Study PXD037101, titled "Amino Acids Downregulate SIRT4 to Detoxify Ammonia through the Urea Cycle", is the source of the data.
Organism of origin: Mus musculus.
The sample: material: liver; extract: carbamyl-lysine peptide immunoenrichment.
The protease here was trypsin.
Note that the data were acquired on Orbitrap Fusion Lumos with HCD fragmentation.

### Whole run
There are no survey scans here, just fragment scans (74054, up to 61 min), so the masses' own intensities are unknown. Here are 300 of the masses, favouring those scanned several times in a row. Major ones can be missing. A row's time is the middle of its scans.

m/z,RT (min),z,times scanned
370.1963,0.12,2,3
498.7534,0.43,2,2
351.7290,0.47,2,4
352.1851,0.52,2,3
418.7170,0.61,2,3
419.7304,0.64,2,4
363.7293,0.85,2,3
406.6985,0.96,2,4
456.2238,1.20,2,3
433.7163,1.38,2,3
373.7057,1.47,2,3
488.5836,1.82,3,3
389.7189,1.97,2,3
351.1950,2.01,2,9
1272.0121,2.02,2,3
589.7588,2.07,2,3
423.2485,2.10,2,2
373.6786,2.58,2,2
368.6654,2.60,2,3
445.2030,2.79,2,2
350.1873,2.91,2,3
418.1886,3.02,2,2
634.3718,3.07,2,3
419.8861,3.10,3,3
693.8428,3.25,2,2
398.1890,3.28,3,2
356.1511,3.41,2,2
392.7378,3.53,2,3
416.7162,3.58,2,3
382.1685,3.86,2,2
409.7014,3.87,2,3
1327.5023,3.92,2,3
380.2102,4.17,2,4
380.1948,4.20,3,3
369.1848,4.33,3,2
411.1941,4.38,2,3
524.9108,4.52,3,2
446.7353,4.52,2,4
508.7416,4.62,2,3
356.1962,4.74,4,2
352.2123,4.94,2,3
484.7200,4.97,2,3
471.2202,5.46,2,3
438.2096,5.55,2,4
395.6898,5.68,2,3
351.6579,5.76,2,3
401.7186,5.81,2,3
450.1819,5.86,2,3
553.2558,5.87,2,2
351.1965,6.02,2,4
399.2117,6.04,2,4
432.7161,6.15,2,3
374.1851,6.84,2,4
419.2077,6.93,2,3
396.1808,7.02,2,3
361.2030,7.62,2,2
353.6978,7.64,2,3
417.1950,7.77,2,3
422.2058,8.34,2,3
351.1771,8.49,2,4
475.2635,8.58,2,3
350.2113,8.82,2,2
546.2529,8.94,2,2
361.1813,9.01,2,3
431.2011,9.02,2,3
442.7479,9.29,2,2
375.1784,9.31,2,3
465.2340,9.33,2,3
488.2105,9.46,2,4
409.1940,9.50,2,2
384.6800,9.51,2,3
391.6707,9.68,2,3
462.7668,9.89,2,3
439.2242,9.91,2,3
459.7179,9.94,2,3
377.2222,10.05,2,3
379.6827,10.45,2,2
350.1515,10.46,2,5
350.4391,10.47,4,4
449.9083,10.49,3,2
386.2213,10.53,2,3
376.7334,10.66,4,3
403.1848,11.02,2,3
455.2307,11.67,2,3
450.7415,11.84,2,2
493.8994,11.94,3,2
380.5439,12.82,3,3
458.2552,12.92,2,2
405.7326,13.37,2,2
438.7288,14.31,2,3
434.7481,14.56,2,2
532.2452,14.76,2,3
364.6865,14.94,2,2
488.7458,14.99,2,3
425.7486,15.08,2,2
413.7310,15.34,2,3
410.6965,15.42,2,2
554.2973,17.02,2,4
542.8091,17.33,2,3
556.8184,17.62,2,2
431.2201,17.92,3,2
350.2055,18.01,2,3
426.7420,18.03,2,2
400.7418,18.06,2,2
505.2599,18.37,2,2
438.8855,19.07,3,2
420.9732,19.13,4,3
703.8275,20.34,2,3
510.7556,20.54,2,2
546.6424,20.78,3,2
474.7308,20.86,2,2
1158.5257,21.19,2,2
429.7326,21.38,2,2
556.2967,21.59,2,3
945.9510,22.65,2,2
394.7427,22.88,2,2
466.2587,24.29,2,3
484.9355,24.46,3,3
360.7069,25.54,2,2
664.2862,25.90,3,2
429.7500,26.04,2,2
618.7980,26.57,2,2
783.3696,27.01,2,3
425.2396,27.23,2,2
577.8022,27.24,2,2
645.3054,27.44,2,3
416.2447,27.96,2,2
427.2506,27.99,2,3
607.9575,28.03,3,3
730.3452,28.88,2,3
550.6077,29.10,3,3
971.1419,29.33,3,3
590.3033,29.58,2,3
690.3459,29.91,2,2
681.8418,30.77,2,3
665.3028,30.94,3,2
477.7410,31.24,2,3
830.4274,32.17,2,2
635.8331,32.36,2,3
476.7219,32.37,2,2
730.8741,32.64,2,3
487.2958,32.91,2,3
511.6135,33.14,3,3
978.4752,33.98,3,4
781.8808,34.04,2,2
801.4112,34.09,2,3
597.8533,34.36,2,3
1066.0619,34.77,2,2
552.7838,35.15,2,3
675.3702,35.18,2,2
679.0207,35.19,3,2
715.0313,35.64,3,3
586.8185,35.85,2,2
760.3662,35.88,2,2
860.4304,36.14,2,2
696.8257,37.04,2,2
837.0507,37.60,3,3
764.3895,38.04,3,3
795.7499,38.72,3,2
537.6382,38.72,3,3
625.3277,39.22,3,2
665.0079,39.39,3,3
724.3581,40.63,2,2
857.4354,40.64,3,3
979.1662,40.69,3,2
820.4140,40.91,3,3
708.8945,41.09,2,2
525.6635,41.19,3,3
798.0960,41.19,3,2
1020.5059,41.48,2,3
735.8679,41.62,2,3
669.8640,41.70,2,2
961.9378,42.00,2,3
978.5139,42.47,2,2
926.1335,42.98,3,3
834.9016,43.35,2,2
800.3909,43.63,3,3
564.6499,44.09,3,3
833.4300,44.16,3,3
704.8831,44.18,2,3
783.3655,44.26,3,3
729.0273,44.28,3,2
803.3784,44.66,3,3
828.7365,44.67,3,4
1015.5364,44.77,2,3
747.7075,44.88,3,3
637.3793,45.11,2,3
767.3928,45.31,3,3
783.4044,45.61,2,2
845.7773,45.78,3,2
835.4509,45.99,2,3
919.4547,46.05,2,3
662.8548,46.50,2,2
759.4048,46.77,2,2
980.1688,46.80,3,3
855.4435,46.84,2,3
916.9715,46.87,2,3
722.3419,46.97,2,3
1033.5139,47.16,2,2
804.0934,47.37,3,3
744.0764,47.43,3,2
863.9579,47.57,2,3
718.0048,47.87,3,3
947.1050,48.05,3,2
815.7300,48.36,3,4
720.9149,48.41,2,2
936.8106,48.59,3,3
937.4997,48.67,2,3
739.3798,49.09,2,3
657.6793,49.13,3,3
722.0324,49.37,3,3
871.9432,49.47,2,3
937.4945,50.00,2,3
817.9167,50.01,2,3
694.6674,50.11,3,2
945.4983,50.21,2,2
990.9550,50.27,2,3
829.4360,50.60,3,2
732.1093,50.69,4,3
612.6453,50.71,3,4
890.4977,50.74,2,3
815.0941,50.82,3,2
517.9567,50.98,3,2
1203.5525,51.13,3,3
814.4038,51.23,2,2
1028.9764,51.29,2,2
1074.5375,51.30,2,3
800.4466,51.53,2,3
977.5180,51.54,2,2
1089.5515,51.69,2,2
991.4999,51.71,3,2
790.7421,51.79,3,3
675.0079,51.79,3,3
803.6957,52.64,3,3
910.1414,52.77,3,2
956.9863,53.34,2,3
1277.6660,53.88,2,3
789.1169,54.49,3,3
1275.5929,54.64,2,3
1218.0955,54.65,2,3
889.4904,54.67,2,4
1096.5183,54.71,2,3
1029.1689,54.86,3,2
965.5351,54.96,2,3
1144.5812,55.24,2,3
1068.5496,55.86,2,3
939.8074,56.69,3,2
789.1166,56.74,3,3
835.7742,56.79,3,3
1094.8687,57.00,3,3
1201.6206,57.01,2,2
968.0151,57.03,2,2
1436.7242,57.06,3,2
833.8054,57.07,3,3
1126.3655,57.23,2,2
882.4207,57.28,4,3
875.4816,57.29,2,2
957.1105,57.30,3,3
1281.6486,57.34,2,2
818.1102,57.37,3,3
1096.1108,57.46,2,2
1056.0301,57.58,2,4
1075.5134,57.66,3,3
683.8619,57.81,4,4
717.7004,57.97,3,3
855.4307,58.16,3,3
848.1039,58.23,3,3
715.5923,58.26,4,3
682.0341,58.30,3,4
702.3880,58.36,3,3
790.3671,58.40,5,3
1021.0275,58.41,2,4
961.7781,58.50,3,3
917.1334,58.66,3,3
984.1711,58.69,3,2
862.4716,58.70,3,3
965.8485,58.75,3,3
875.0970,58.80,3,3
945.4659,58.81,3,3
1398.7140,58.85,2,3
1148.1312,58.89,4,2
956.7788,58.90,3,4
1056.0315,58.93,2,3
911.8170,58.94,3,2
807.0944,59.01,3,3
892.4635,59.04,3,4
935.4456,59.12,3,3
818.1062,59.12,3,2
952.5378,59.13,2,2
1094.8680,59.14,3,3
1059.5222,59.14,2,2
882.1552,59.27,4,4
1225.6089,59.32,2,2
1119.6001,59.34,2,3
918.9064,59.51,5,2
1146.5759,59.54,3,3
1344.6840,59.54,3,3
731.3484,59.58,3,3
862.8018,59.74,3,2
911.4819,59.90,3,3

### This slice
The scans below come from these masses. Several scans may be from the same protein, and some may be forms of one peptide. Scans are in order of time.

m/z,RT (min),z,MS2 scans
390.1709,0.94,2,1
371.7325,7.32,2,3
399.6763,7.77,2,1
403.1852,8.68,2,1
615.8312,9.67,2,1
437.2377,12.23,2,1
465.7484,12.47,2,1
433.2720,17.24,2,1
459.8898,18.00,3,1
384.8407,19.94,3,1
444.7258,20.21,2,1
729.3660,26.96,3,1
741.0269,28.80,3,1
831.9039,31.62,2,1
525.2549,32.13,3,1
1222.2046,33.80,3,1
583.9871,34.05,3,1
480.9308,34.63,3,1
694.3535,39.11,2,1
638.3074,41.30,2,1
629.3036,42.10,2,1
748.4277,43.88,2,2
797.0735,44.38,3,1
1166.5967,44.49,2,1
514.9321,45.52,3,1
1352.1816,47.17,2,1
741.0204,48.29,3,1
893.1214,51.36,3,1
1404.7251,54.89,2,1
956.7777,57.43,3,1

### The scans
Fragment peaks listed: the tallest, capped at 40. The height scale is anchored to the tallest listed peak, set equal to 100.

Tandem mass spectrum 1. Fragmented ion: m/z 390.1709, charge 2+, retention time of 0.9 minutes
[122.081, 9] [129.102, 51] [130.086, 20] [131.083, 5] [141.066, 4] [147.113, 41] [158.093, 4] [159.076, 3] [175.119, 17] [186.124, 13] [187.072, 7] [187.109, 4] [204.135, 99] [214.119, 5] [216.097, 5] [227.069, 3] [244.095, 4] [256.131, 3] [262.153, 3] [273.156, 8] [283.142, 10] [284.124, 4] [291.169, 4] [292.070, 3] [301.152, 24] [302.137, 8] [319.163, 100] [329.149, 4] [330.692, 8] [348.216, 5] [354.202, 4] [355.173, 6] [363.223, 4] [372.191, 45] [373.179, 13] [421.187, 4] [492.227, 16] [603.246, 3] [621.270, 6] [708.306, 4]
Peak identities: y1 +R 175.119 | y3 +MD 421.187 | y4 +A 492.227 | y5 +E 621.270 | y6 +S 708.306 | b2 +AS 159.076 | y1-NH3 158.093 | y5-H2O 603.246 | y5-H2O^2 302.137 | b2-H2O 141.066 | a2 131.083
ID: ASEAMDR, very likely

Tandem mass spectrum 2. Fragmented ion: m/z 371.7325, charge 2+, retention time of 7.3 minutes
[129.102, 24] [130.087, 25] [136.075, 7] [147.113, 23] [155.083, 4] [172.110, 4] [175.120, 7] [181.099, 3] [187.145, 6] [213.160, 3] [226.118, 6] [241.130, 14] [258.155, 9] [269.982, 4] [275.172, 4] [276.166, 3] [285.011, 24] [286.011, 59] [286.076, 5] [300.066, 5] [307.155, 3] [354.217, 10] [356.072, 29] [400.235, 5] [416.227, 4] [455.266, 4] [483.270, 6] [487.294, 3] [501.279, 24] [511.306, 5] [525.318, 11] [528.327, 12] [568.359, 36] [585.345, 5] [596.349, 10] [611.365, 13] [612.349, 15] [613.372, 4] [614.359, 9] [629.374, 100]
Peak identities: y1 +K 147.113 | y3 +GA 275.172 | y5 +RP 528.327 | y6 +T 629.374 | b5 525.318 | b6 +A 596.349 | y1-H2O 129.102 | y1-NH3 130.087 | y6-H2O 611.365 | y6-NH3 612.349 | b3-NH3 354.217 | a2 187.145 | a6 568.359 | internal PG 155.083 | internal PGA 226.118 | internal TR 258.155
ID: ITRPGAK, near certain

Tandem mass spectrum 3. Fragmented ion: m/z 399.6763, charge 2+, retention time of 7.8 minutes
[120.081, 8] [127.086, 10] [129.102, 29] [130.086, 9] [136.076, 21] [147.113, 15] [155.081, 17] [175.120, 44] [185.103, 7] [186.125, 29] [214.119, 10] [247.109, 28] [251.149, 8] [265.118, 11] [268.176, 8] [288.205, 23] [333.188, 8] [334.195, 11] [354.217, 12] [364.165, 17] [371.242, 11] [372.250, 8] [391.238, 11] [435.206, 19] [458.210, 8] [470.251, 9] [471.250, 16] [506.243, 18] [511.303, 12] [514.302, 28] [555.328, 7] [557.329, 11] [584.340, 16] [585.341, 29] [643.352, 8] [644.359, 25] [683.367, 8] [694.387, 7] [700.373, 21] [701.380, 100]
Peak identities: y1 +K 147.113 | y3 +GC[Carbamidomethyl] 364.165 | y4 +A 435.206 | y5 +A 506.243 | y1-H2O 129.102 | y1-NH3 130.086 | a2 265.118 | imm(Y) 136.076
ID: EYAAGC[Carbamidomethyl]K, near certain

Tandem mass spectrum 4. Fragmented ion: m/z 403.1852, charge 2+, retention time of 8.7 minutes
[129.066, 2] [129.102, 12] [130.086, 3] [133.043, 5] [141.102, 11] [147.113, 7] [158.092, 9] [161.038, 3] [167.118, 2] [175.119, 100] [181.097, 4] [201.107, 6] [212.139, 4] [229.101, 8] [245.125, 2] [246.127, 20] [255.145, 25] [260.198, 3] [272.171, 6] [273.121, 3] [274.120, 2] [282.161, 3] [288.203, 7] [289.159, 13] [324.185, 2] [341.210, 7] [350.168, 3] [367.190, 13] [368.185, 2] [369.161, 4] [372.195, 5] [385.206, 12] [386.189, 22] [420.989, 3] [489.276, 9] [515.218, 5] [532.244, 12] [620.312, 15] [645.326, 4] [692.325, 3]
Peak identities: y1 +R 175.119 | y2 +N 289.159 | y5 +GDA 532.244 | y6 +I 645.326 | b2 +C[Carbamidomethyl]I 274.120 | y1-NH3 158.092 | y5-NH3 515.218 | a1 133.043 | a2 246.127
ID: C[Carbamidomethyl]IGDANR, toss-up

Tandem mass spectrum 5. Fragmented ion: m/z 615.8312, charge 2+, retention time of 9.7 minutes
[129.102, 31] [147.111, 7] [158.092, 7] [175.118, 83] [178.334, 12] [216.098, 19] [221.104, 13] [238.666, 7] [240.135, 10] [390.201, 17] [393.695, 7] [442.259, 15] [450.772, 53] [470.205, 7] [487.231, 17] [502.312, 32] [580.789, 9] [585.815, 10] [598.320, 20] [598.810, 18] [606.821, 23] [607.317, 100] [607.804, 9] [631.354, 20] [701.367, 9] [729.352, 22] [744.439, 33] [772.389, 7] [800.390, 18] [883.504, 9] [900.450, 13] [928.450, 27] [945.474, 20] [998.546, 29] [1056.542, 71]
Peak identities: y1 +R 175.118 | y4 +AQK 502.312 | y5 +E 631.354 | y6 +L 744.439 | y7^2 +R 450.772 | b2 +SQ 216.098 | b4 +DR 487.231 | b6 +LE 729.352 | b7 +A 800.390 | b8 +Q 928.450 | b9 +K 1056.542 | y1-NH3 158.092 | y7-NH3 883.504 | y7-NH3^2 442.259 | y8-NH3 998.546 | b4-NH3 470.205 | a8 900.450 | prec-H2O^2 606.821 | prec-NH3^2 607.317
ID: SQDRLEAQKR, near certain

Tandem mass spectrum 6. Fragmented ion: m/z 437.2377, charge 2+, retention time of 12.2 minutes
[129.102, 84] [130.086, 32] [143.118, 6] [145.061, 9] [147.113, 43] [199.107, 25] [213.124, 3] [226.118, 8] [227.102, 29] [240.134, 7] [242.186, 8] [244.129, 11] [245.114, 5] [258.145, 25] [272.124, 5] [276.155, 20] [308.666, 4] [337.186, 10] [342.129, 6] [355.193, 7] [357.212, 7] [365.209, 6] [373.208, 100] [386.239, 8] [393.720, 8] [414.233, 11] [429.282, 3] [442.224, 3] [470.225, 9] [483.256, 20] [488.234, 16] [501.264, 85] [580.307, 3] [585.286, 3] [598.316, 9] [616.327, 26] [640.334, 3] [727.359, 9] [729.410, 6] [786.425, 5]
Peak identities: y1 +K 147.113 | y2 +E 276.155 | y3 +P 373.208 | y4 +D 488.234 | y5 +K 616.327 | y5^2 308.666 | y6 +L 729.410 | y6^2 365.209 | y7 +G 786.425 | y7^2 393.720 | b2 +SG 145.061 | b3 +L 258.145 | b4 +K 386.239 | b5 +D 501.264 | b6 +P 598.316 | b7 +E 727.359 | y1-H2O 129.102 | y1-NH3 130.086 | y3-H2O 355.193 | y4-H2O 470.225 | b3-H2O 240.134 | b5-H2O 483.256 | b6-H2O 580.307 | internal PE-CO 199.107 | internal PE 227.102 | internal LK 242.186 | internal KD 244.129 | internal DPE 342.129 | internal LKD 357.212 | internal GLKD 414.233
ID: SGLKDPEK, near certain

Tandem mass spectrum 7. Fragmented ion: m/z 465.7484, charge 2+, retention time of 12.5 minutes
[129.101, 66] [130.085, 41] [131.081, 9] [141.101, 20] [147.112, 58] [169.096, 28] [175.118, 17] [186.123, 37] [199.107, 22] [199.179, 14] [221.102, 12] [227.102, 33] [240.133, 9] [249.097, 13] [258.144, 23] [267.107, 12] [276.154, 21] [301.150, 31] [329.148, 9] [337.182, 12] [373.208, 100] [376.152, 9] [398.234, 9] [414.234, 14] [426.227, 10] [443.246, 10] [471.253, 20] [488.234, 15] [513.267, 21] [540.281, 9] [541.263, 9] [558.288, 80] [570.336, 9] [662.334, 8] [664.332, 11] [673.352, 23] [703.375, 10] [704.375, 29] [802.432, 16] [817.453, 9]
Relative to scan 6, this peptide measures about 57.02 Da heavier. Shared peaks include scan 6's b3, y1, y2, y3 and y4. Shifted by that mass, divided by the ion's charge: that scan's b5 to 558.288, y5 to 673.352, y5^2 to 337.182.
Peak identities: y1 +K 147.112 | y2 +E 276.154 | y3 +P 373.208 | y4 +D 488.234 | y5 +K[Carbamidomethyl] 673.352 | y5^2 337.182 | b3 +SGL 258.144 | b5 +K[Carbamidomethyl]D 558.288 | y1-H2O 129.101 | y1-NH3 130.085 | b3-H2O 240.133 | b5-H2O 540.281 | b5-NH3 541.263 | internal PE-CO 199.107 | internal PE 227.102 | internal K[Carbamidomethyl]D 301.150 | internal LK[Carbamidomethyl]D 414.234 | internal GLK[Carbamidomethyl]D 471.253
ID: SGLK[Carbamidomethyl]DPEK, likely

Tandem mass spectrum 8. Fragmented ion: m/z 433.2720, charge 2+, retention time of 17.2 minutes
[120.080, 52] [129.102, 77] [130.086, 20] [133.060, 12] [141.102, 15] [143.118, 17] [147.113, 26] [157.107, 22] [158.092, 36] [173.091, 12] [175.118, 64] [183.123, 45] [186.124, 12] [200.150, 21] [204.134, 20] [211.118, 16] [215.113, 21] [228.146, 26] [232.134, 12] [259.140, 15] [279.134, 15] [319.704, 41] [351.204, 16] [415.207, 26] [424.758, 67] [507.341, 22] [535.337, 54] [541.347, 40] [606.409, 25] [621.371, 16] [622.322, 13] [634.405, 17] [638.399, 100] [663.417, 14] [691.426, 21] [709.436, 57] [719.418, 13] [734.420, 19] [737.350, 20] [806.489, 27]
Peak identities: y1 +R 175.118 | y5 541.347 | y6 +P 638.399 | y6^2 319.704 | y7 +A 709.436 | b2 +RA 228.146 | b5 +PPL 535.337 | b6 +V 634.405 | b7 +G 691.426 | y1-H2O 157.107 | y1-NH3 158.092 | y2-NH3 215.113 | y6-NH3 621.371 | b2-NH3 211.118 | a2 200.150 | a5 507.341 | a6 606.409 | prec-NH3^2 424.758
ID: RAPPLVGR, near certain

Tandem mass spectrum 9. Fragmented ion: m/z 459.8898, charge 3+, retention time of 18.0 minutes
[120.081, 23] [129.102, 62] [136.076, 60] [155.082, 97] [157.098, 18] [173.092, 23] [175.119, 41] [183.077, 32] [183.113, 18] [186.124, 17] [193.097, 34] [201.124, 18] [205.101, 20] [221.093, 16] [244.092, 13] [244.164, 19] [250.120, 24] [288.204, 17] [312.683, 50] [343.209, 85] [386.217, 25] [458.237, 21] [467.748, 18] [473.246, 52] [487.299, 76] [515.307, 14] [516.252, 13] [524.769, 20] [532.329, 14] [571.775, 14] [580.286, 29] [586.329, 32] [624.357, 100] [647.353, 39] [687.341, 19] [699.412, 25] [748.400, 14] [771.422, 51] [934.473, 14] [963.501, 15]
Peak identities: y2 +PK 244.164 | y4 +SR 487.299 | y5 +H 624.357 | y5^2 312.683 | y6 +F 771.422 | y6^2 386.217 | y7^2 +Y 467.748 | y8^2 +N 524.769 | y1-H2O 129.102 | y8-NH3^2 516.252 | y9-H2O^2 580.286 | b2-H2O 183.077 | a2 173.092 | internal EN 244.092 | imm(F) 120.081 | imm(Y) 136.076
ID: EAENYFHSRPK, near certain

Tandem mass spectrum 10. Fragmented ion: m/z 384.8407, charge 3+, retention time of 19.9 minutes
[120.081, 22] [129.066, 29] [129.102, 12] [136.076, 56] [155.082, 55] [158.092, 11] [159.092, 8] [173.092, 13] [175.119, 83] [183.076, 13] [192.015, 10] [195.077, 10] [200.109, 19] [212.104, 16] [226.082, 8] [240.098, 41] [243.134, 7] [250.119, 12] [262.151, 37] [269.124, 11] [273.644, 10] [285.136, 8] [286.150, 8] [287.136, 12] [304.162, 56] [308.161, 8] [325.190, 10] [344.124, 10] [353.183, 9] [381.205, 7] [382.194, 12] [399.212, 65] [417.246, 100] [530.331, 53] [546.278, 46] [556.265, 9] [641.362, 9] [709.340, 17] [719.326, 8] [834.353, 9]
Compared with scan 9, this peptide measures about 225.15 Da lighter. Shifted by that mass, divided by the ion's charge: scan 9's y4 to 262.151 (y2 here), y5 to 399.212 (y3 here), y5^2 to 200.109 (y3^2 here), y6 to 546.278 (y4 here), y6^2 to 273.644 (y4^2 here).
Peak identities: y1 +R 175.119 | y2 +S 262.151 | y3 +H 399.212 | y3^2 200.109 | y4 +F 546.278 | y4^2 273.644 | y5 +Y 709.340 | y1-NH3 158.092 | y3-H2O 381.205 | b2-H2O 183.076 | a2 173.092 | internal FH 285.136 | imm(F) 120.081 | imm(Y) 136.076
ID: EAENYFHSR, near certain

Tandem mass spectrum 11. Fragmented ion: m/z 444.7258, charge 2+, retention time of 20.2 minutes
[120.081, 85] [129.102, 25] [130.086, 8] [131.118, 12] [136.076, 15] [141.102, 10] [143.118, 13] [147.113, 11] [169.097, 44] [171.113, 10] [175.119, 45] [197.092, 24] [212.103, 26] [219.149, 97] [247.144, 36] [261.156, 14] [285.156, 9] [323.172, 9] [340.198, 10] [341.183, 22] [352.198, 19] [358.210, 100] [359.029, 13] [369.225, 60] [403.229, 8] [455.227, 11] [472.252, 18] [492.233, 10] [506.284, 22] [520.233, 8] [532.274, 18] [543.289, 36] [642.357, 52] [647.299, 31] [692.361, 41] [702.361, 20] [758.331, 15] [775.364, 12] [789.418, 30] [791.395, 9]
Peak identities: y1 +R 175.119 | y3 +ID 403.229 | y4 +E 532.274 | y5 +D 647.299 | y6 +Q 775.364 | y6-NH3 758.331
ID: LQDEIDR, very likely

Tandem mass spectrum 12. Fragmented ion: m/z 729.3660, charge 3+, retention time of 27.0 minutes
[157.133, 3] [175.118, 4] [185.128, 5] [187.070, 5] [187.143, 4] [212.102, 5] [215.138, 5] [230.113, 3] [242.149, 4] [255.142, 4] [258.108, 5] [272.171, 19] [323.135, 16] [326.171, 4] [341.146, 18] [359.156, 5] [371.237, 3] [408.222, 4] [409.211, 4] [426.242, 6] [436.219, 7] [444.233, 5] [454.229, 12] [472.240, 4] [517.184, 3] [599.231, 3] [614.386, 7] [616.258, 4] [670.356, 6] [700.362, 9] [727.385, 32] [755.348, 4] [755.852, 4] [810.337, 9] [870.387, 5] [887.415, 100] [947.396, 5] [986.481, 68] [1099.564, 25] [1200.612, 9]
Peak identities: y6 700.362 | y13^2 755.348 | b2 +LA 185.128 | a2 157.133 | y13^2 iso1 755.852
ID: LALQ[Deamidated]LHPDRNPDDPQAQEK, long shot; alternatively LALQLHPDRN[Deamidated]PDDPQAQEK, long shot

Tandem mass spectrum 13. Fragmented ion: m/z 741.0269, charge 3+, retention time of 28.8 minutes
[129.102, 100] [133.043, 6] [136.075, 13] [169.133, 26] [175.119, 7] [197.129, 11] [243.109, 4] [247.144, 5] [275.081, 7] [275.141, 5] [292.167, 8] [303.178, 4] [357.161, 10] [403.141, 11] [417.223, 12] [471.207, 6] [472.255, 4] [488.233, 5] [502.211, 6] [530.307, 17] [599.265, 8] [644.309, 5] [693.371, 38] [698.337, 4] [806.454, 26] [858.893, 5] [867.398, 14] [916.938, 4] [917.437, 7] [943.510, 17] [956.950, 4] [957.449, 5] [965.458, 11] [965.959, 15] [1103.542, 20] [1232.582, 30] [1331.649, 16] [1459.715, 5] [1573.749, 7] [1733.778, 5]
Peak identities: y1 +R 175.119 | y2 +Q 303.178 | y3 +N 417.223 | y4 +L 530.307 | y5 +Y 693.371 | y6 +L 806.454 | y7 +H 943.510 | y7^2 472.255 | y8 +C[Carbamidomethyl] 1103.542 | y9 +E 1232.582 | y10 +V 1331.649 | y11 +Q 1459.715 | y12 +N 1573.749 | y13 +C[Carbamidomethyl] 1733.778 | y13^2 867.398 | y14^2 +V 916.938 | y15^2 +P 965.458 | b2 +YK 292.167 | y13-NH3^2 858.893 | y15-NH3^2 956.950 | b2-NH3 275.141 | internal PV-CO 169.133 | internal PV 197.129 | internal NQ 243.109 | internal C[Carbamidomethyl]N 275.081 | internal PVC[Carbamidomethyl] 357.161 | internal C[Carbamidomethyl]NQ 403.141 | internal VC[Carbamidomethyl]NQ 502.211 | internal PVC[Carbamidomethyl]NQ 599.265 | imm(C(cam)) 133.043 | imm(Y) 136.075 | y14^2 iso1 917.437 | y15-NH3^2 iso1 957.449 | y15^2 iso1 965.959
ID: YKPVC[Carbamidomethyl]NQVEC[Carbamidomethyl]HLYLNQR, near certain

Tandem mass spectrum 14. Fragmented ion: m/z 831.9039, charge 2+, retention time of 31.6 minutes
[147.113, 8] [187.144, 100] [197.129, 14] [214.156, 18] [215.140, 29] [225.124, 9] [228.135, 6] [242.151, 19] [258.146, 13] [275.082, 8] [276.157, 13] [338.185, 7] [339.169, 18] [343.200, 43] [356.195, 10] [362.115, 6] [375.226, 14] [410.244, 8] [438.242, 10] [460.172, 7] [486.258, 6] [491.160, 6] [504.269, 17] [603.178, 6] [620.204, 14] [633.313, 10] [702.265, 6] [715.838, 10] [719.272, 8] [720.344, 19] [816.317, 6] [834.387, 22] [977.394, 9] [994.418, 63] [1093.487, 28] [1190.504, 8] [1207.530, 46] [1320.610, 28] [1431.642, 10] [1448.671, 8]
Peak identities: y1 +K 147.113 | y2 +E 276.157 | y3 +V 375.226 | y4 +E 504.269 | y5 +E 633.313 | y6 +S 720.344 | y7 +N 834.387 | y8 +C[Carbamidomethyl] 994.418 | y9 +V 1093.487 | y10 +N 1207.530 | y11 +L 1320.610 | y12 +Q 1448.671 | b2 +TI 215.140 | b3 +Q 343.200 | y2-H2O 258.146 | y4-H2O 486.258 | y8-NH3 977.394 | y10-NH3 1190.504 | y12-NH3 1431.642 | y12-H2O^2 715.838 | b2-H2O 197.129 | a2 187.144 | internal IQ-CO 214.156 | internal LN 228.135 | internal IQ 242.151 | internal C[Carbamidomethyl]N 275.082 | internal QLN 356.195 | internal C[Carbamidomethyl]NS 362.115 | internal NSEE 460.172 | internal C[Carbamidomethyl]NSE 491.160
ID: TIQLNVC[Carbamidomethyl]NSEEVEK, near certain

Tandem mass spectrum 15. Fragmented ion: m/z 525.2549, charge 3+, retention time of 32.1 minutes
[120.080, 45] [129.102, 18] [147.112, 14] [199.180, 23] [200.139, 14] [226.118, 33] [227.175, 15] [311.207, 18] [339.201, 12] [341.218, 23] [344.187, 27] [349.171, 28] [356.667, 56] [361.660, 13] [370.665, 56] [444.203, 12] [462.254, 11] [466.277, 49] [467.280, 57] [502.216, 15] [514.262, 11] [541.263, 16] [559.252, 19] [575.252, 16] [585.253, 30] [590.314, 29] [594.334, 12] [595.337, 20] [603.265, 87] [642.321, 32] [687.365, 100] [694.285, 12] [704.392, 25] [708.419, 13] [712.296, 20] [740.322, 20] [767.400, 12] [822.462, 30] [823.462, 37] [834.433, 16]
Peak identities: y1 +K 147.112 | y3 +SD 349.171 | y4 +I 462.254 | y6 +GA 590.314 | y7 +P 687.365 | y7^2 344.187 | y8 +F 834.433 | b5 603.265 | b6 +H 740.322 | b6^2 370.665 | b7^2 +F 444.203 | y1-H2O 129.102 | b4-H2O 502.216 | b5-H2O 585.253 | b6-H2O^2 361.660 | internal PGA 226.118 | internal PGAI 339.201 | internal PGAISD 541.263 | imm(F) 120.080
ID: MQIM[Oxidation]T[Dehydrated]HFPGAISDK, toss-up; alternatively M[Oxidation]QIMT[Dehydrated]HFPGAISDK, long shot

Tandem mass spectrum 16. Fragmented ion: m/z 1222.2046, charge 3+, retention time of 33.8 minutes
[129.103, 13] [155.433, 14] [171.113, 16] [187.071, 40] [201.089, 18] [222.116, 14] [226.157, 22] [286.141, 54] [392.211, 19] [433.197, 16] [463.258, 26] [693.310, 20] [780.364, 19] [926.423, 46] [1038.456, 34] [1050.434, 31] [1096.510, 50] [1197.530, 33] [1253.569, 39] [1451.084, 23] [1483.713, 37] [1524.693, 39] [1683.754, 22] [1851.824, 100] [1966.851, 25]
Peak identities: y4 392.211 | y5 +A 463.258 | y8 +STE 780.364 | y10 +EE 1038.456 | y12 +SK 1253.569 | y16 1683.754 | y18 +PA 1851.824 | y18^2 926.423 | y19 +D 1966.851 | y21^2 +PK 1096.510 | y28^2 1524.693 | b2 +GE 187.071 | b3 +V 286.141 | y1-H2O 129.103 | b22-H2O^2 1197.530 | internal VA 171.113
ID: GEVAEMFSYEESNPKDPAAETESKEESTEASASK, very likely

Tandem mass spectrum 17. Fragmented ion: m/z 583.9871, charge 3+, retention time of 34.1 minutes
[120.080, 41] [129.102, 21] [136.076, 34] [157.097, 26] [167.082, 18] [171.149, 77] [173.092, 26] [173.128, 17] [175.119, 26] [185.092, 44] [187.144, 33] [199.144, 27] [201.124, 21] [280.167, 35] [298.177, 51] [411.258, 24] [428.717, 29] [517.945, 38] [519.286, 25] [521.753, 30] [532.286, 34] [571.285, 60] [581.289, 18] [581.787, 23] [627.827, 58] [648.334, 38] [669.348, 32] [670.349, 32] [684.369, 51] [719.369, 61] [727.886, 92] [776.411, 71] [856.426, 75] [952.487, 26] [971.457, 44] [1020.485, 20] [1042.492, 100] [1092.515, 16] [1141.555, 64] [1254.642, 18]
Peak identities: y1 +R 175.119 | y5 519.286 | y6 +E 648.334 | y7 +A 719.369 | y8 +H 856.426 | y8^2 428.717 | y9 +D 971.457 | y10 +A 1042.492 | y10^2 521.753 | y11 +V 1141.555 | y11^2 571.285 | y12 +L 1254.642 | y12^2 627.827 | y13^2 +L 684.369 | y14^2 +S 727.886 | y15^2 +P 776.411 | y15^3 517.945 | b2 +VV 199.144 | a2 171.149 | internal PS-CO 157.097 | internal PS-H2O 167.082 | internal SL-CO 173.128 | internal PS 185.092 | internal SL 201.124 | internal PSL-H2O 280.167 | internal PSL 298.177 | internal PSLL 411.258
ID: VVPSLLVADHAESSAVR, near certain

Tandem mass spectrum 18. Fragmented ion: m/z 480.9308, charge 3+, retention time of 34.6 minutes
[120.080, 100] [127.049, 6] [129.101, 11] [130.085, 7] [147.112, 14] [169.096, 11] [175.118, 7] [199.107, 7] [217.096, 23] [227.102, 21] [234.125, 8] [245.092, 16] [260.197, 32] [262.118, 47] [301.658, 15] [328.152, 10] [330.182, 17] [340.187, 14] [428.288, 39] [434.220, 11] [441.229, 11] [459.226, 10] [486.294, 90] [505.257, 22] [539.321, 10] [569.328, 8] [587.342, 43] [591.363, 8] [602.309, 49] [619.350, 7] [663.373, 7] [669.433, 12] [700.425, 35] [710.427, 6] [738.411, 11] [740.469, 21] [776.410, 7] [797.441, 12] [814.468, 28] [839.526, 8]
Peak identities: y1 +R 175.118 | y3 +MQ 434.220 | y4 +A 505.257 | y5 +P 602.309 | y5^2 301.658 | b6 591.363 | imm(F) 120.080
ID: ILHGLGFTPAMQR, very likely

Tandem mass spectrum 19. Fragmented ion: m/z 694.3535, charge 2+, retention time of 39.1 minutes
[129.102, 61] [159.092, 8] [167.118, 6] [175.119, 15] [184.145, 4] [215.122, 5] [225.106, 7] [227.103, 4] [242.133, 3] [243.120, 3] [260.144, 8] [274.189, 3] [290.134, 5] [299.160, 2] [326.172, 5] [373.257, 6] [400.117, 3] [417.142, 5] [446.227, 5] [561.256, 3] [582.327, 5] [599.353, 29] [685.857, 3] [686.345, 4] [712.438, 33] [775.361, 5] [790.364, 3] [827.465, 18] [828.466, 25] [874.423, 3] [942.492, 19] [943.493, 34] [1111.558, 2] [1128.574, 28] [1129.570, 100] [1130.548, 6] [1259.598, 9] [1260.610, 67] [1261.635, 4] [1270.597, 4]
Peak identities: y1 +R 175.119 | y2 +V 274.189 | y3 +V 373.257 | y5 +PE 599.353 | y6 +L 712.438 | y7 +D 827.465 | y8 +D 942.492 | y9 +W 1128.574 | b2 +KM 260.144 | b3 +W 446.227 | b4 +D 561.256 | y5-NH3 582.327 | b2-H2O 242.133 | b2-NH3 243.120 | internal DLP 326.172 | internal WDD 417.142 | imm(W) 159.092
ID: KMWDDLPEVVR, near certain

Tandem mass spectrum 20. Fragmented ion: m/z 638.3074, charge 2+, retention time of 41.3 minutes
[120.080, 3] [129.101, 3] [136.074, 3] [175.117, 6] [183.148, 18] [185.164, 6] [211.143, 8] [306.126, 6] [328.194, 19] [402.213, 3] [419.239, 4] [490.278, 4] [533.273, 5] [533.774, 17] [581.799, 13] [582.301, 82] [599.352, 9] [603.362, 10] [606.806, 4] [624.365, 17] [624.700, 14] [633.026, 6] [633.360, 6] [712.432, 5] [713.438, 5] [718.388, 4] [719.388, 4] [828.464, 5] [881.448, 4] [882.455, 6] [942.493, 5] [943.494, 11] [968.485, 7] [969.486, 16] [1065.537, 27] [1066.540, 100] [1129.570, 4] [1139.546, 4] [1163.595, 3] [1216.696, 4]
Against scan 19, the neutral mass is about 112.09 Da lighter. Shared peaks include scan 19's y1, y5, y6 and y8.
Peak identities: y1 +R 175.117 | y5 599.352 | y6 +L 712.432 | y8 +DD 942.493 | a2 306.126
ID: M[Oxidation]WDDLPEVVR, very likely
Probably co-isolated: LPPSYDLAPFR (2+, m/z 638.34): b2 211.143 | y3 419.239 | y4 490.278 | y5 603.362 | y6 718.388 | y7 881.448 | y8 968.485 | y9 1065.537

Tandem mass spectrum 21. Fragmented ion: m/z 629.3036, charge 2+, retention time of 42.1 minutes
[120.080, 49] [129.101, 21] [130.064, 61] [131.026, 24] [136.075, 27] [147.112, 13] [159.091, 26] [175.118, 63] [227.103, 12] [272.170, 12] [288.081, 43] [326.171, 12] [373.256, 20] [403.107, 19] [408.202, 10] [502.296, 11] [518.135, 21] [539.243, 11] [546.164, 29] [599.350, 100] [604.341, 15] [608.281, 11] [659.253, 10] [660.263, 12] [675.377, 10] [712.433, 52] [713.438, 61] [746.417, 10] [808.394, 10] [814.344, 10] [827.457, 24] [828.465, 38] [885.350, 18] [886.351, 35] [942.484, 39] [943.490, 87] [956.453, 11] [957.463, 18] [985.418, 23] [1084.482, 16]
Peak identities: none
ID: none found

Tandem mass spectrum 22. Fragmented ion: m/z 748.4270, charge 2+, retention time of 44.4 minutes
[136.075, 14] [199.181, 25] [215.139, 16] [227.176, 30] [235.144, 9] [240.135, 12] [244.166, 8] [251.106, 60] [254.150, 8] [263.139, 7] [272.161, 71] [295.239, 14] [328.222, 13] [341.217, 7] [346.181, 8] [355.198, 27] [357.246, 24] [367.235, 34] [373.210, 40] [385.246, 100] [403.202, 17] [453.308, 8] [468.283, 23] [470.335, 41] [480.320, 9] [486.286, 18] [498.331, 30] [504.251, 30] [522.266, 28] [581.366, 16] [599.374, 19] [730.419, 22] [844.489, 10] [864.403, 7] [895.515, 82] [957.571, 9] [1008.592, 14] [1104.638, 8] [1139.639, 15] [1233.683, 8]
Peak identities: y7 895.515 | y8 +I 1008.592 | y9 +M 1139.639 | b3-H2O 240.135 | imm(Y) 136.075
ID: GTVVMIPIYPLHR, very likely

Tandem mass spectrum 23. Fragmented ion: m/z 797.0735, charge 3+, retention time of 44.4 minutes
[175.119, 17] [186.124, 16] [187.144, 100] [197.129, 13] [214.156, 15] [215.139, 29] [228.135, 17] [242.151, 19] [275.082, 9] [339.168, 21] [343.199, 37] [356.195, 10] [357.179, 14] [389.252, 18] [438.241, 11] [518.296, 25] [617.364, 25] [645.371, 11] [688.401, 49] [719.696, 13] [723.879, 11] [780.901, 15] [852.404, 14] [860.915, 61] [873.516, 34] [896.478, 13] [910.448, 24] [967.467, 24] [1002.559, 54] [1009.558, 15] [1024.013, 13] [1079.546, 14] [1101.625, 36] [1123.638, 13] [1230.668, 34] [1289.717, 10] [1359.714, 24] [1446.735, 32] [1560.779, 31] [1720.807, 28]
Compared with scan 14, this peptide measures about 726.41 Da heavier. Shared peaks include scan 14's b2 and b3. Moved by the same mass: scan 14's y1 to 873.516 (y7 here), y2 to 1002.559 (y8 here), y3 to 1101.625 (y9 here), y4 to 1230.668 (y10 here), y5 to 1359.714 (y11 here).
Peak identities: y1 +R 175.119 | y3 +TI 389.252 | y4 +E 518.296 | y5 +V 617.364 | y6 +A 688.401 | y7 +K[Carbamidomethyl] 873.516 | y8 +E 1002.559 | y9 +V 1101.625 | y10 +E 1230.668 | y11 +E 1359.714 | y12 +S 1446.735 | y12^2 723.879 | y13 +N 1560.779 | y13^2 780.901 | y14 +C[Carbamidomethyl] 1720.807 | y14^2 860.915 | y15^2 +V 910.448 | y16^2 +N 967.467 | y17^2 +L 1024.013 | b2 +TI 215.139 | b3 +Q 343.199 | y3-H2O^2 186.124 | y14-NH3^2 852.404 | b2-H2O 197.129 | a2 187.144 | internal IQ-CO 214.156 | internal LN 228.135 | internal IQ 242.151 | internal C[Carbamidomethyl]N 275.082 | internal QLN 356.195
ID: TIQLNVC[Carbamidomethyl]NSEEVEK[Carbamidomethyl]AVETIR, very likely

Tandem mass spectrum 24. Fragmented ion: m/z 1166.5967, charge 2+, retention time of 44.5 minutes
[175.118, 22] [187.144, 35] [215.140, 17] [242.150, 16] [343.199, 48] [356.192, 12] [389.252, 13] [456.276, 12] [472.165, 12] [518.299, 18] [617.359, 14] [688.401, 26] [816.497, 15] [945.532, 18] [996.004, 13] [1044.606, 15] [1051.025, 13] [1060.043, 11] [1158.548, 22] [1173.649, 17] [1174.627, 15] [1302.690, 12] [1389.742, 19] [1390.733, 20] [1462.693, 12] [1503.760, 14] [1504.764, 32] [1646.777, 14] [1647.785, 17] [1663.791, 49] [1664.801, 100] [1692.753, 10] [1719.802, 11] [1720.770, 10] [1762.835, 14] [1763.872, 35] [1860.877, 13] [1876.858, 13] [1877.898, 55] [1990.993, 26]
Relative to scan 23, this peptide measures about 57.02 Da lighter. Recurring here: scan 23's b2, b3, y1, y3, y4, y5 and y6. Shifted by that mass: scan 23's y7 to 816.497, y8 to 945.532, y9 to 1044.606, y10 to 1173.649, y11 to 1302.690.
Peak identities: y1 +R 175.118 | y3 +TI 389.252 | y4 +E 518.299 | y5 +V 617.359 | y6 +A 688.401 | y7 +K 816.497 | y8 +E 945.532 | y9 +V 1044.606 | y10 +E 1173.649 | y11 +E 1302.690 | y12 +S 1389.742 | y13 +N 1503.760 | y14 +C[Carbamidomethyl] 1663.791 | y15 +V 1762.835 | b2 +TI 215.140 | b3 +Q 343.199 | b4 +L 456.276 | y14-NH3 1646.777 | y18-NH3^2 1051.025 | a2 187.144 | internal IQ 242.150 | internal QLN 356.192 | y12 iso1 1390.733 | y14-NH3 iso1 1647.785
ID: TIQLNVC[Carbamidomethyl]NSEEVEKAVETIR, near certain

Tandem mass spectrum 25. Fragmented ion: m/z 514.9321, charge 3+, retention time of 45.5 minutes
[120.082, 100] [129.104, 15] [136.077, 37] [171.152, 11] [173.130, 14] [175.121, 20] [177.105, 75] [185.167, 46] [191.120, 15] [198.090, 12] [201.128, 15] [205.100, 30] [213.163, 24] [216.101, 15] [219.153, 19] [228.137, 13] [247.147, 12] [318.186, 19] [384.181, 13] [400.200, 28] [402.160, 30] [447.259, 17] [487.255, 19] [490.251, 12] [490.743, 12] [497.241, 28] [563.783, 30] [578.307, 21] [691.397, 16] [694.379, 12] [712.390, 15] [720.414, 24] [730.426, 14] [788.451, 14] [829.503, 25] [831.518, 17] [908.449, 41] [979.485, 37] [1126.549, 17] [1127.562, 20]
Peak identities: y3 +K[Carbamidomethyl]DK 447.259 | y4 +M 578.307 | y5 +L 691.397 | y7 +GC[Carbamidomethyl] 908.449 | y8 +A 979.485 | y8^2 490.251 | y9 +F 1126.549 | y9^2 563.783 | b2 +GF 205.100 | b3 +L 318.186 | y1-H2O 129.104 | a2 177.105 | internal LV-CO 185.167 | internal LV 213.163 | internal VF-CO 219.153 | internal VF 247.147 | imm(F) 120.082 | y9 iso1 1127.562
ID: GFLVFAGC[Carbamidomethyl]LMK[Carbamidomethyl]DK, likely

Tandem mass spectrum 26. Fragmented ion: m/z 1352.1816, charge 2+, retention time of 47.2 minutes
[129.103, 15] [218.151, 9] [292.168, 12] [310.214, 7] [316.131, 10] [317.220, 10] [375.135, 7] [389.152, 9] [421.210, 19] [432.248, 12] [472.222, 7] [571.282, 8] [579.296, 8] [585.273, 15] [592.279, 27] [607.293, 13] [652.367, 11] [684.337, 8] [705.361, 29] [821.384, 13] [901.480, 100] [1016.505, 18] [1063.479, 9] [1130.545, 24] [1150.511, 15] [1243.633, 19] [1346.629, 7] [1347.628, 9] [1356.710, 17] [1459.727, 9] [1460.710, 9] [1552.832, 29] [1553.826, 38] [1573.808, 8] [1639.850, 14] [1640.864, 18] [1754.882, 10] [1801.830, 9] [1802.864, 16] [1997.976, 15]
Peak identities: y2 +AK 218.151 | y3 +V 317.220 | y4 +D 432.248 | y5 +C[Carbamidomethyl] 592.279 | y6 +L 705.361 | y8 +PV 901.480 | y9 +D 1016.505 | y10 +N 1130.545 | y11 +L 1243.633 | y12 +L 1356.710 | y14 +PV 1552.832 | y15 +S 1639.850 | b2 +YK 292.168 | b3 +E 421.210 | b4 +W 607.293 | b6 +VD 821.384 | b8 +QN 1063.479 | b9 +S 1150.511 | b11 +PV 1346.629 | b12 +L 1459.727 | b17 1997.976 | y1-H2O 129.103 | a4 579.296 | internal PVL 310.214 | internal EW 316.131 | internal C[Carbamidomethyl]DV 375.135 | internal PVLC[Carbamidomethyl]D 585.273 | internal PVLLND 652.367 | internal PVLC[Carbamidomethyl]DV 684.337 | b11 iso1 1347.628 | y14 iso1 1553.826 | y15 iso1 1640.864
ID: YKEWVDQNSPVLLNDPVLC[Carbamidomethyl]DVAK via the M+1 peak, near certain

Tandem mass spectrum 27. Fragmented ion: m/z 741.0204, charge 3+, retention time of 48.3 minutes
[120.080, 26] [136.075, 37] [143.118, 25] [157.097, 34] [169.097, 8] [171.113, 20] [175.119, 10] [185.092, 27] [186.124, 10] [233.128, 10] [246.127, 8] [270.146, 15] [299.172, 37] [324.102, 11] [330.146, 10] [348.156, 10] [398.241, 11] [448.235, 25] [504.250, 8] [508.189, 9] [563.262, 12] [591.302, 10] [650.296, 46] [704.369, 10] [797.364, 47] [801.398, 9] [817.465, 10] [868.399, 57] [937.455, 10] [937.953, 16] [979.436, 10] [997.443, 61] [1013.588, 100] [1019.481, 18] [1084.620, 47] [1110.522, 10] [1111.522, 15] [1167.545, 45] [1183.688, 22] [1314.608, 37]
Peak identities: y1 +R 175.119 | y3 +C[Carbamidomethyl]L 448.235 | y4 +D 563.262 | y5 +S 650.296 | y6 +F 797.364 | y7 +A 868.399 | y8 +E 997.443 | y9 +I 1110.522 | y10 +G 1167.545 | y11 +F 1314.608 | y15^2 937.455 | b2 +SP 185.092 | b3 +Y 348.156 | b4 +C[Carbamidomethyl] 508.189 | b9 1111.522 | y8-H2O 979.436 | b3-H2O 330.146 | a2 157.097 | internal GI-CO 143.118 | internal GI 171.113 | internal YC[Carbamidomethyl] 324.102 | imm(F) 120.080 | imm(Y) 136.075 | y15^2 iso1 937.953
ID: SPYC[Carbamidomethyl]ITK[Carbamidomethyl]FGIEAFSDC[Carbamidomethyl]LR, likely

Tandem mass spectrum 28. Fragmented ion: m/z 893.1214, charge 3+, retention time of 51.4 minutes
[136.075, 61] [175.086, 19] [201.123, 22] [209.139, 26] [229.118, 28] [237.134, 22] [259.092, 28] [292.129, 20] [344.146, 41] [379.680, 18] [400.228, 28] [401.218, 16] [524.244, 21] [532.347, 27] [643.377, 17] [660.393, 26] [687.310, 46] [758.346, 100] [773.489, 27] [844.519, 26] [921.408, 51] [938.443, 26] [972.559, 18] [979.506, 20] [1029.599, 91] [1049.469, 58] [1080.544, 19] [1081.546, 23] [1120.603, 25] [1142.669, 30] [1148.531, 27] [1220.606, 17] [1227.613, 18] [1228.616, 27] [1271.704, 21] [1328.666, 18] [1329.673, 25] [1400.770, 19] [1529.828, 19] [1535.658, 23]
Peak identities: y4 532.347 | y5 +Q 660.393 | y6 +I 773.489 | y7 +A 844.519 | y9 +GQ 1029.599 | y10 +I 1142.669 | y12 +EE 1400.770 | y13 +E 1529.828 | b2 +HV 237.134 | b5 +DTA 524.244 | b6 +Y 687.310 | b7 +A 758.346 | b7^2 379.680 | b8 +Y 921.408 | b9 +Q 1049.469 | b10 +V 1148.531 | b13 +EEE 1535.658 | y5-NH3 643.377 | a2 209.139 | internal VE-CO 201.123 | internal VE 229.118 | internal EE 259.092 | internal YQ 292.129 | imm(Y) 136.075
ID: HVDTAYAYQVEEEIGQAIQSK[Carbamidomethyl]IK, likely; alternatively HVDTAYAYQVEEEIGQAIQSKIK[Carbamidomethyl], long shot

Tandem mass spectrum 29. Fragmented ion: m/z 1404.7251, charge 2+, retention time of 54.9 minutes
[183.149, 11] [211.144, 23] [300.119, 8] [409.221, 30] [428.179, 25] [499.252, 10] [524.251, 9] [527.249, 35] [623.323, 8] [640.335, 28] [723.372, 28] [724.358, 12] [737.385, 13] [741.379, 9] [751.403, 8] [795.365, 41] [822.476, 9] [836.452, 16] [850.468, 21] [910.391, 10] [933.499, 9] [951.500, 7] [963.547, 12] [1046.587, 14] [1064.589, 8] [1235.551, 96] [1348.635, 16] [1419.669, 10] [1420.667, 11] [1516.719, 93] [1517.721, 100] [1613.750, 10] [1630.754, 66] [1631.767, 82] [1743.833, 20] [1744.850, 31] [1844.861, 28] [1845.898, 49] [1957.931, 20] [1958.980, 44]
Peak identities: y3 +YAR 409.221 | y4 +D 524.251 | y7 +AAE 795.365 | y8 +D 910.391 | y11 +PVE 1235.551 | y12 +L 1348.635 | y13 +A 1419.669 | y14 +P 1516.719 | y15 +N[Deamidated] 1631.767 | y16 +I 1744.850 | y17 +T 1845.898 | y18 +L 1958.980 | b2 +LP 211.144 | b7 751.403 | b8 +V 850.468 | b9 +L 963.547 | b10 +T 1064.589 | y15-H2O 1613.750 | b10-H2O 1046.587 | a2 183.149 | a8 822.476 | internal PDS 300.119 | internal PDSQ 428.179 | internal PDSQV 527.249 | internal PDSQVL 640.335 | y13 iso1 1420.667 | y14 iso1 1517.721
ID: LPIPDSQVLTIN[Deamidated]PALPVEDAAEDYAR, very likely

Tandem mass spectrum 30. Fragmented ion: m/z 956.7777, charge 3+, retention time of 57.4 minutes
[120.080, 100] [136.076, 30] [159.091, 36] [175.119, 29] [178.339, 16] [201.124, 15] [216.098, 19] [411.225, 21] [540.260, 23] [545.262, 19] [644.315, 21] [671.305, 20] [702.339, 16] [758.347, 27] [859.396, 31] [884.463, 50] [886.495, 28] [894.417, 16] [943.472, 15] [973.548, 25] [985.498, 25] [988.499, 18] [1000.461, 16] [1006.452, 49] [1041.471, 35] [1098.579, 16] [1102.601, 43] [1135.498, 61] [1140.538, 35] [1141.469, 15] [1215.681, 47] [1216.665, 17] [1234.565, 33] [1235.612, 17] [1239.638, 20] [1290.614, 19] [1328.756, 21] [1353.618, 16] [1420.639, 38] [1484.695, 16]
Peak identities: y3 +TYK 411.225 | y4 +E 540.260 | y5 +M 671.305 | y6 +S 758.347 | y7 +T 859.396 | y8 +F 1006.452 | y9 +E 1135.498 | y10 +V 1234.565 | y12 +GE 1420.639 | b5 545.262 | b6 +V 644.315 | b10 1000.461 | internal IS 201.124 | imm(F) 120.080 | imm(Y) 136.076 | imm(W) 159.091
ID: GMWGLVNNAGISTFGEVEFTSMETYK, very likely

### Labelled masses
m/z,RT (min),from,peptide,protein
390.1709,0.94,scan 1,ASEAMDR,Dsg2
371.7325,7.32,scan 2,ITRPGAK,Dnajb11
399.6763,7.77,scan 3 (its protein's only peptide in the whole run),EYAAGC[Carbamidomethyl]K,RIKEN cDNA 2200002D01 gene (Q9D809) (rests on one peptide)
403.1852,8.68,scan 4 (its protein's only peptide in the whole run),C[Carbamidomethyl]IGDANR (uncertain),"Ddx60, if the peptide is right (rests on one peptide)"
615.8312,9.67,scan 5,SQDRLEAQKR,Nucb1
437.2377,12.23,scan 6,SGLKDPEK,Bdh1
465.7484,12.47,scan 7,SGLK[Carbamidomethyl]DPEK (uncertain),"Bdh1, if the peptide is right"
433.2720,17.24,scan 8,RAPPLVGR,Sfxn2
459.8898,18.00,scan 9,EAENYFHSRPK,Pnpo
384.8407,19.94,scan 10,EAENYFHSR,Pnpo
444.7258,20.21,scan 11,LQDEIDR,Cyp3a25
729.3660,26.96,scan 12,LALQ[Deamidated]LHPDRNPDDPQAQEK (only a guess),"Dnajb11, if the peptide is right"
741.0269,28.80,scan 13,YKPVC[Carbamidomethyl]NQVEC[Carbamidomethyl]HLYLNQR,Akr1c13
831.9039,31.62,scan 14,TIQLNVC[Carbamidomethyl]NSEEVEK,Bdh1
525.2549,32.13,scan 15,MQIM[Oxidation]T[Dehydrated]HFPGAISDK (site uncertain),Bdh1
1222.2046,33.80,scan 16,GEVAEMFSYEESNPKDPAAETESKEESTEASASK,Hm13
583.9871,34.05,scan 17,VVPSLLVADHAESSAVR,Dsg2
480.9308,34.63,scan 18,ILHGLGFTPAMQR,Abcf2
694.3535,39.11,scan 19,KMWDDLPEVVR,Bdh1
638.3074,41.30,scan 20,M[Oxidation]WDDLPEVVR,Bdh1
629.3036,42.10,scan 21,not assigned,-
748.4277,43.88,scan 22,GTVVMIPIYPLHR,Cyp3a25
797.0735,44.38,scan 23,TIQLNVC[Carbamidomethyl]NSEEVEK[Carbamidomethyl]AVETIR,Bdh1
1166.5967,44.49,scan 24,TIQLNVC[Carbamidomethyl]NSEEVEKAVETIR,Bdh1
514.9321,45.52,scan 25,GFLVFAGC[Carbamidomethyl]LMK[Carbamidomethyl]DK (uncertain),"Bdh1, if the peptide is right"
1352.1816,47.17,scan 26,YKEWVDQNSPVLLNDPVLC[Carbamidomethyl]DVAK via the M+1 peak,Akr1c13
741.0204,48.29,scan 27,SPYC[Carbamidomethyl]ITK[Carbamidomethyl]FGIEAFSDC[Carbamidomethyl]LR (uncertain),"Bdh1, if the peptide is right"
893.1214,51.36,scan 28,HVDTAYAYQVEEEIGQAIQSK[Carbamidomethyl]IK (uncertain),"Akr1c13, if the peptide is right"
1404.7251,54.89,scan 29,LPIPDSQVLTIN[Deamidated]PALPVEDAAEDYAR,Pgls
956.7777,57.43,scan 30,GMWGLVNNAGISTFGEVEFTSMETYK,Bdh1

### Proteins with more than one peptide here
- Scans 1 and 17: 2 peptides of Desmoglein-2 (Dsg2, O55111). These scans cover residues 402-408 and 673-689 of its 1122 residues.
- Scans 6, 14, 15, 19, 20, 23, 24 and 30: 7 peptides of D-beta-hydroxybutyrate dehydrogenase, mitochondrial (Bdh1, Q80XN0). These scans cover residues 109-162, 259-269 and 326-339 of its 343 residues. Scans 7, 25 and 27 may belong here too.
- Scans 9 and 10: 2 peptides of Pyridoxine-5'-phosphate oxidase (Pnpo, Q91XF0). These scans cover residues 153-163 of its 261 residues.
- Scans 11 and 22: 2 peptides of Cytochrome P450 3A25 (Cyp3a25, O09158). These scans cover residues 331-337 and 391-403 of its 503 residues.
- Scans 13 and 26: 2 peptides of Aldo-keto reductase family 1 member C13 (Akr1c13, Q8VC28). These scans cover residues 184-200 and 224-246 of its 323 residues. Scan 28 may belong here too.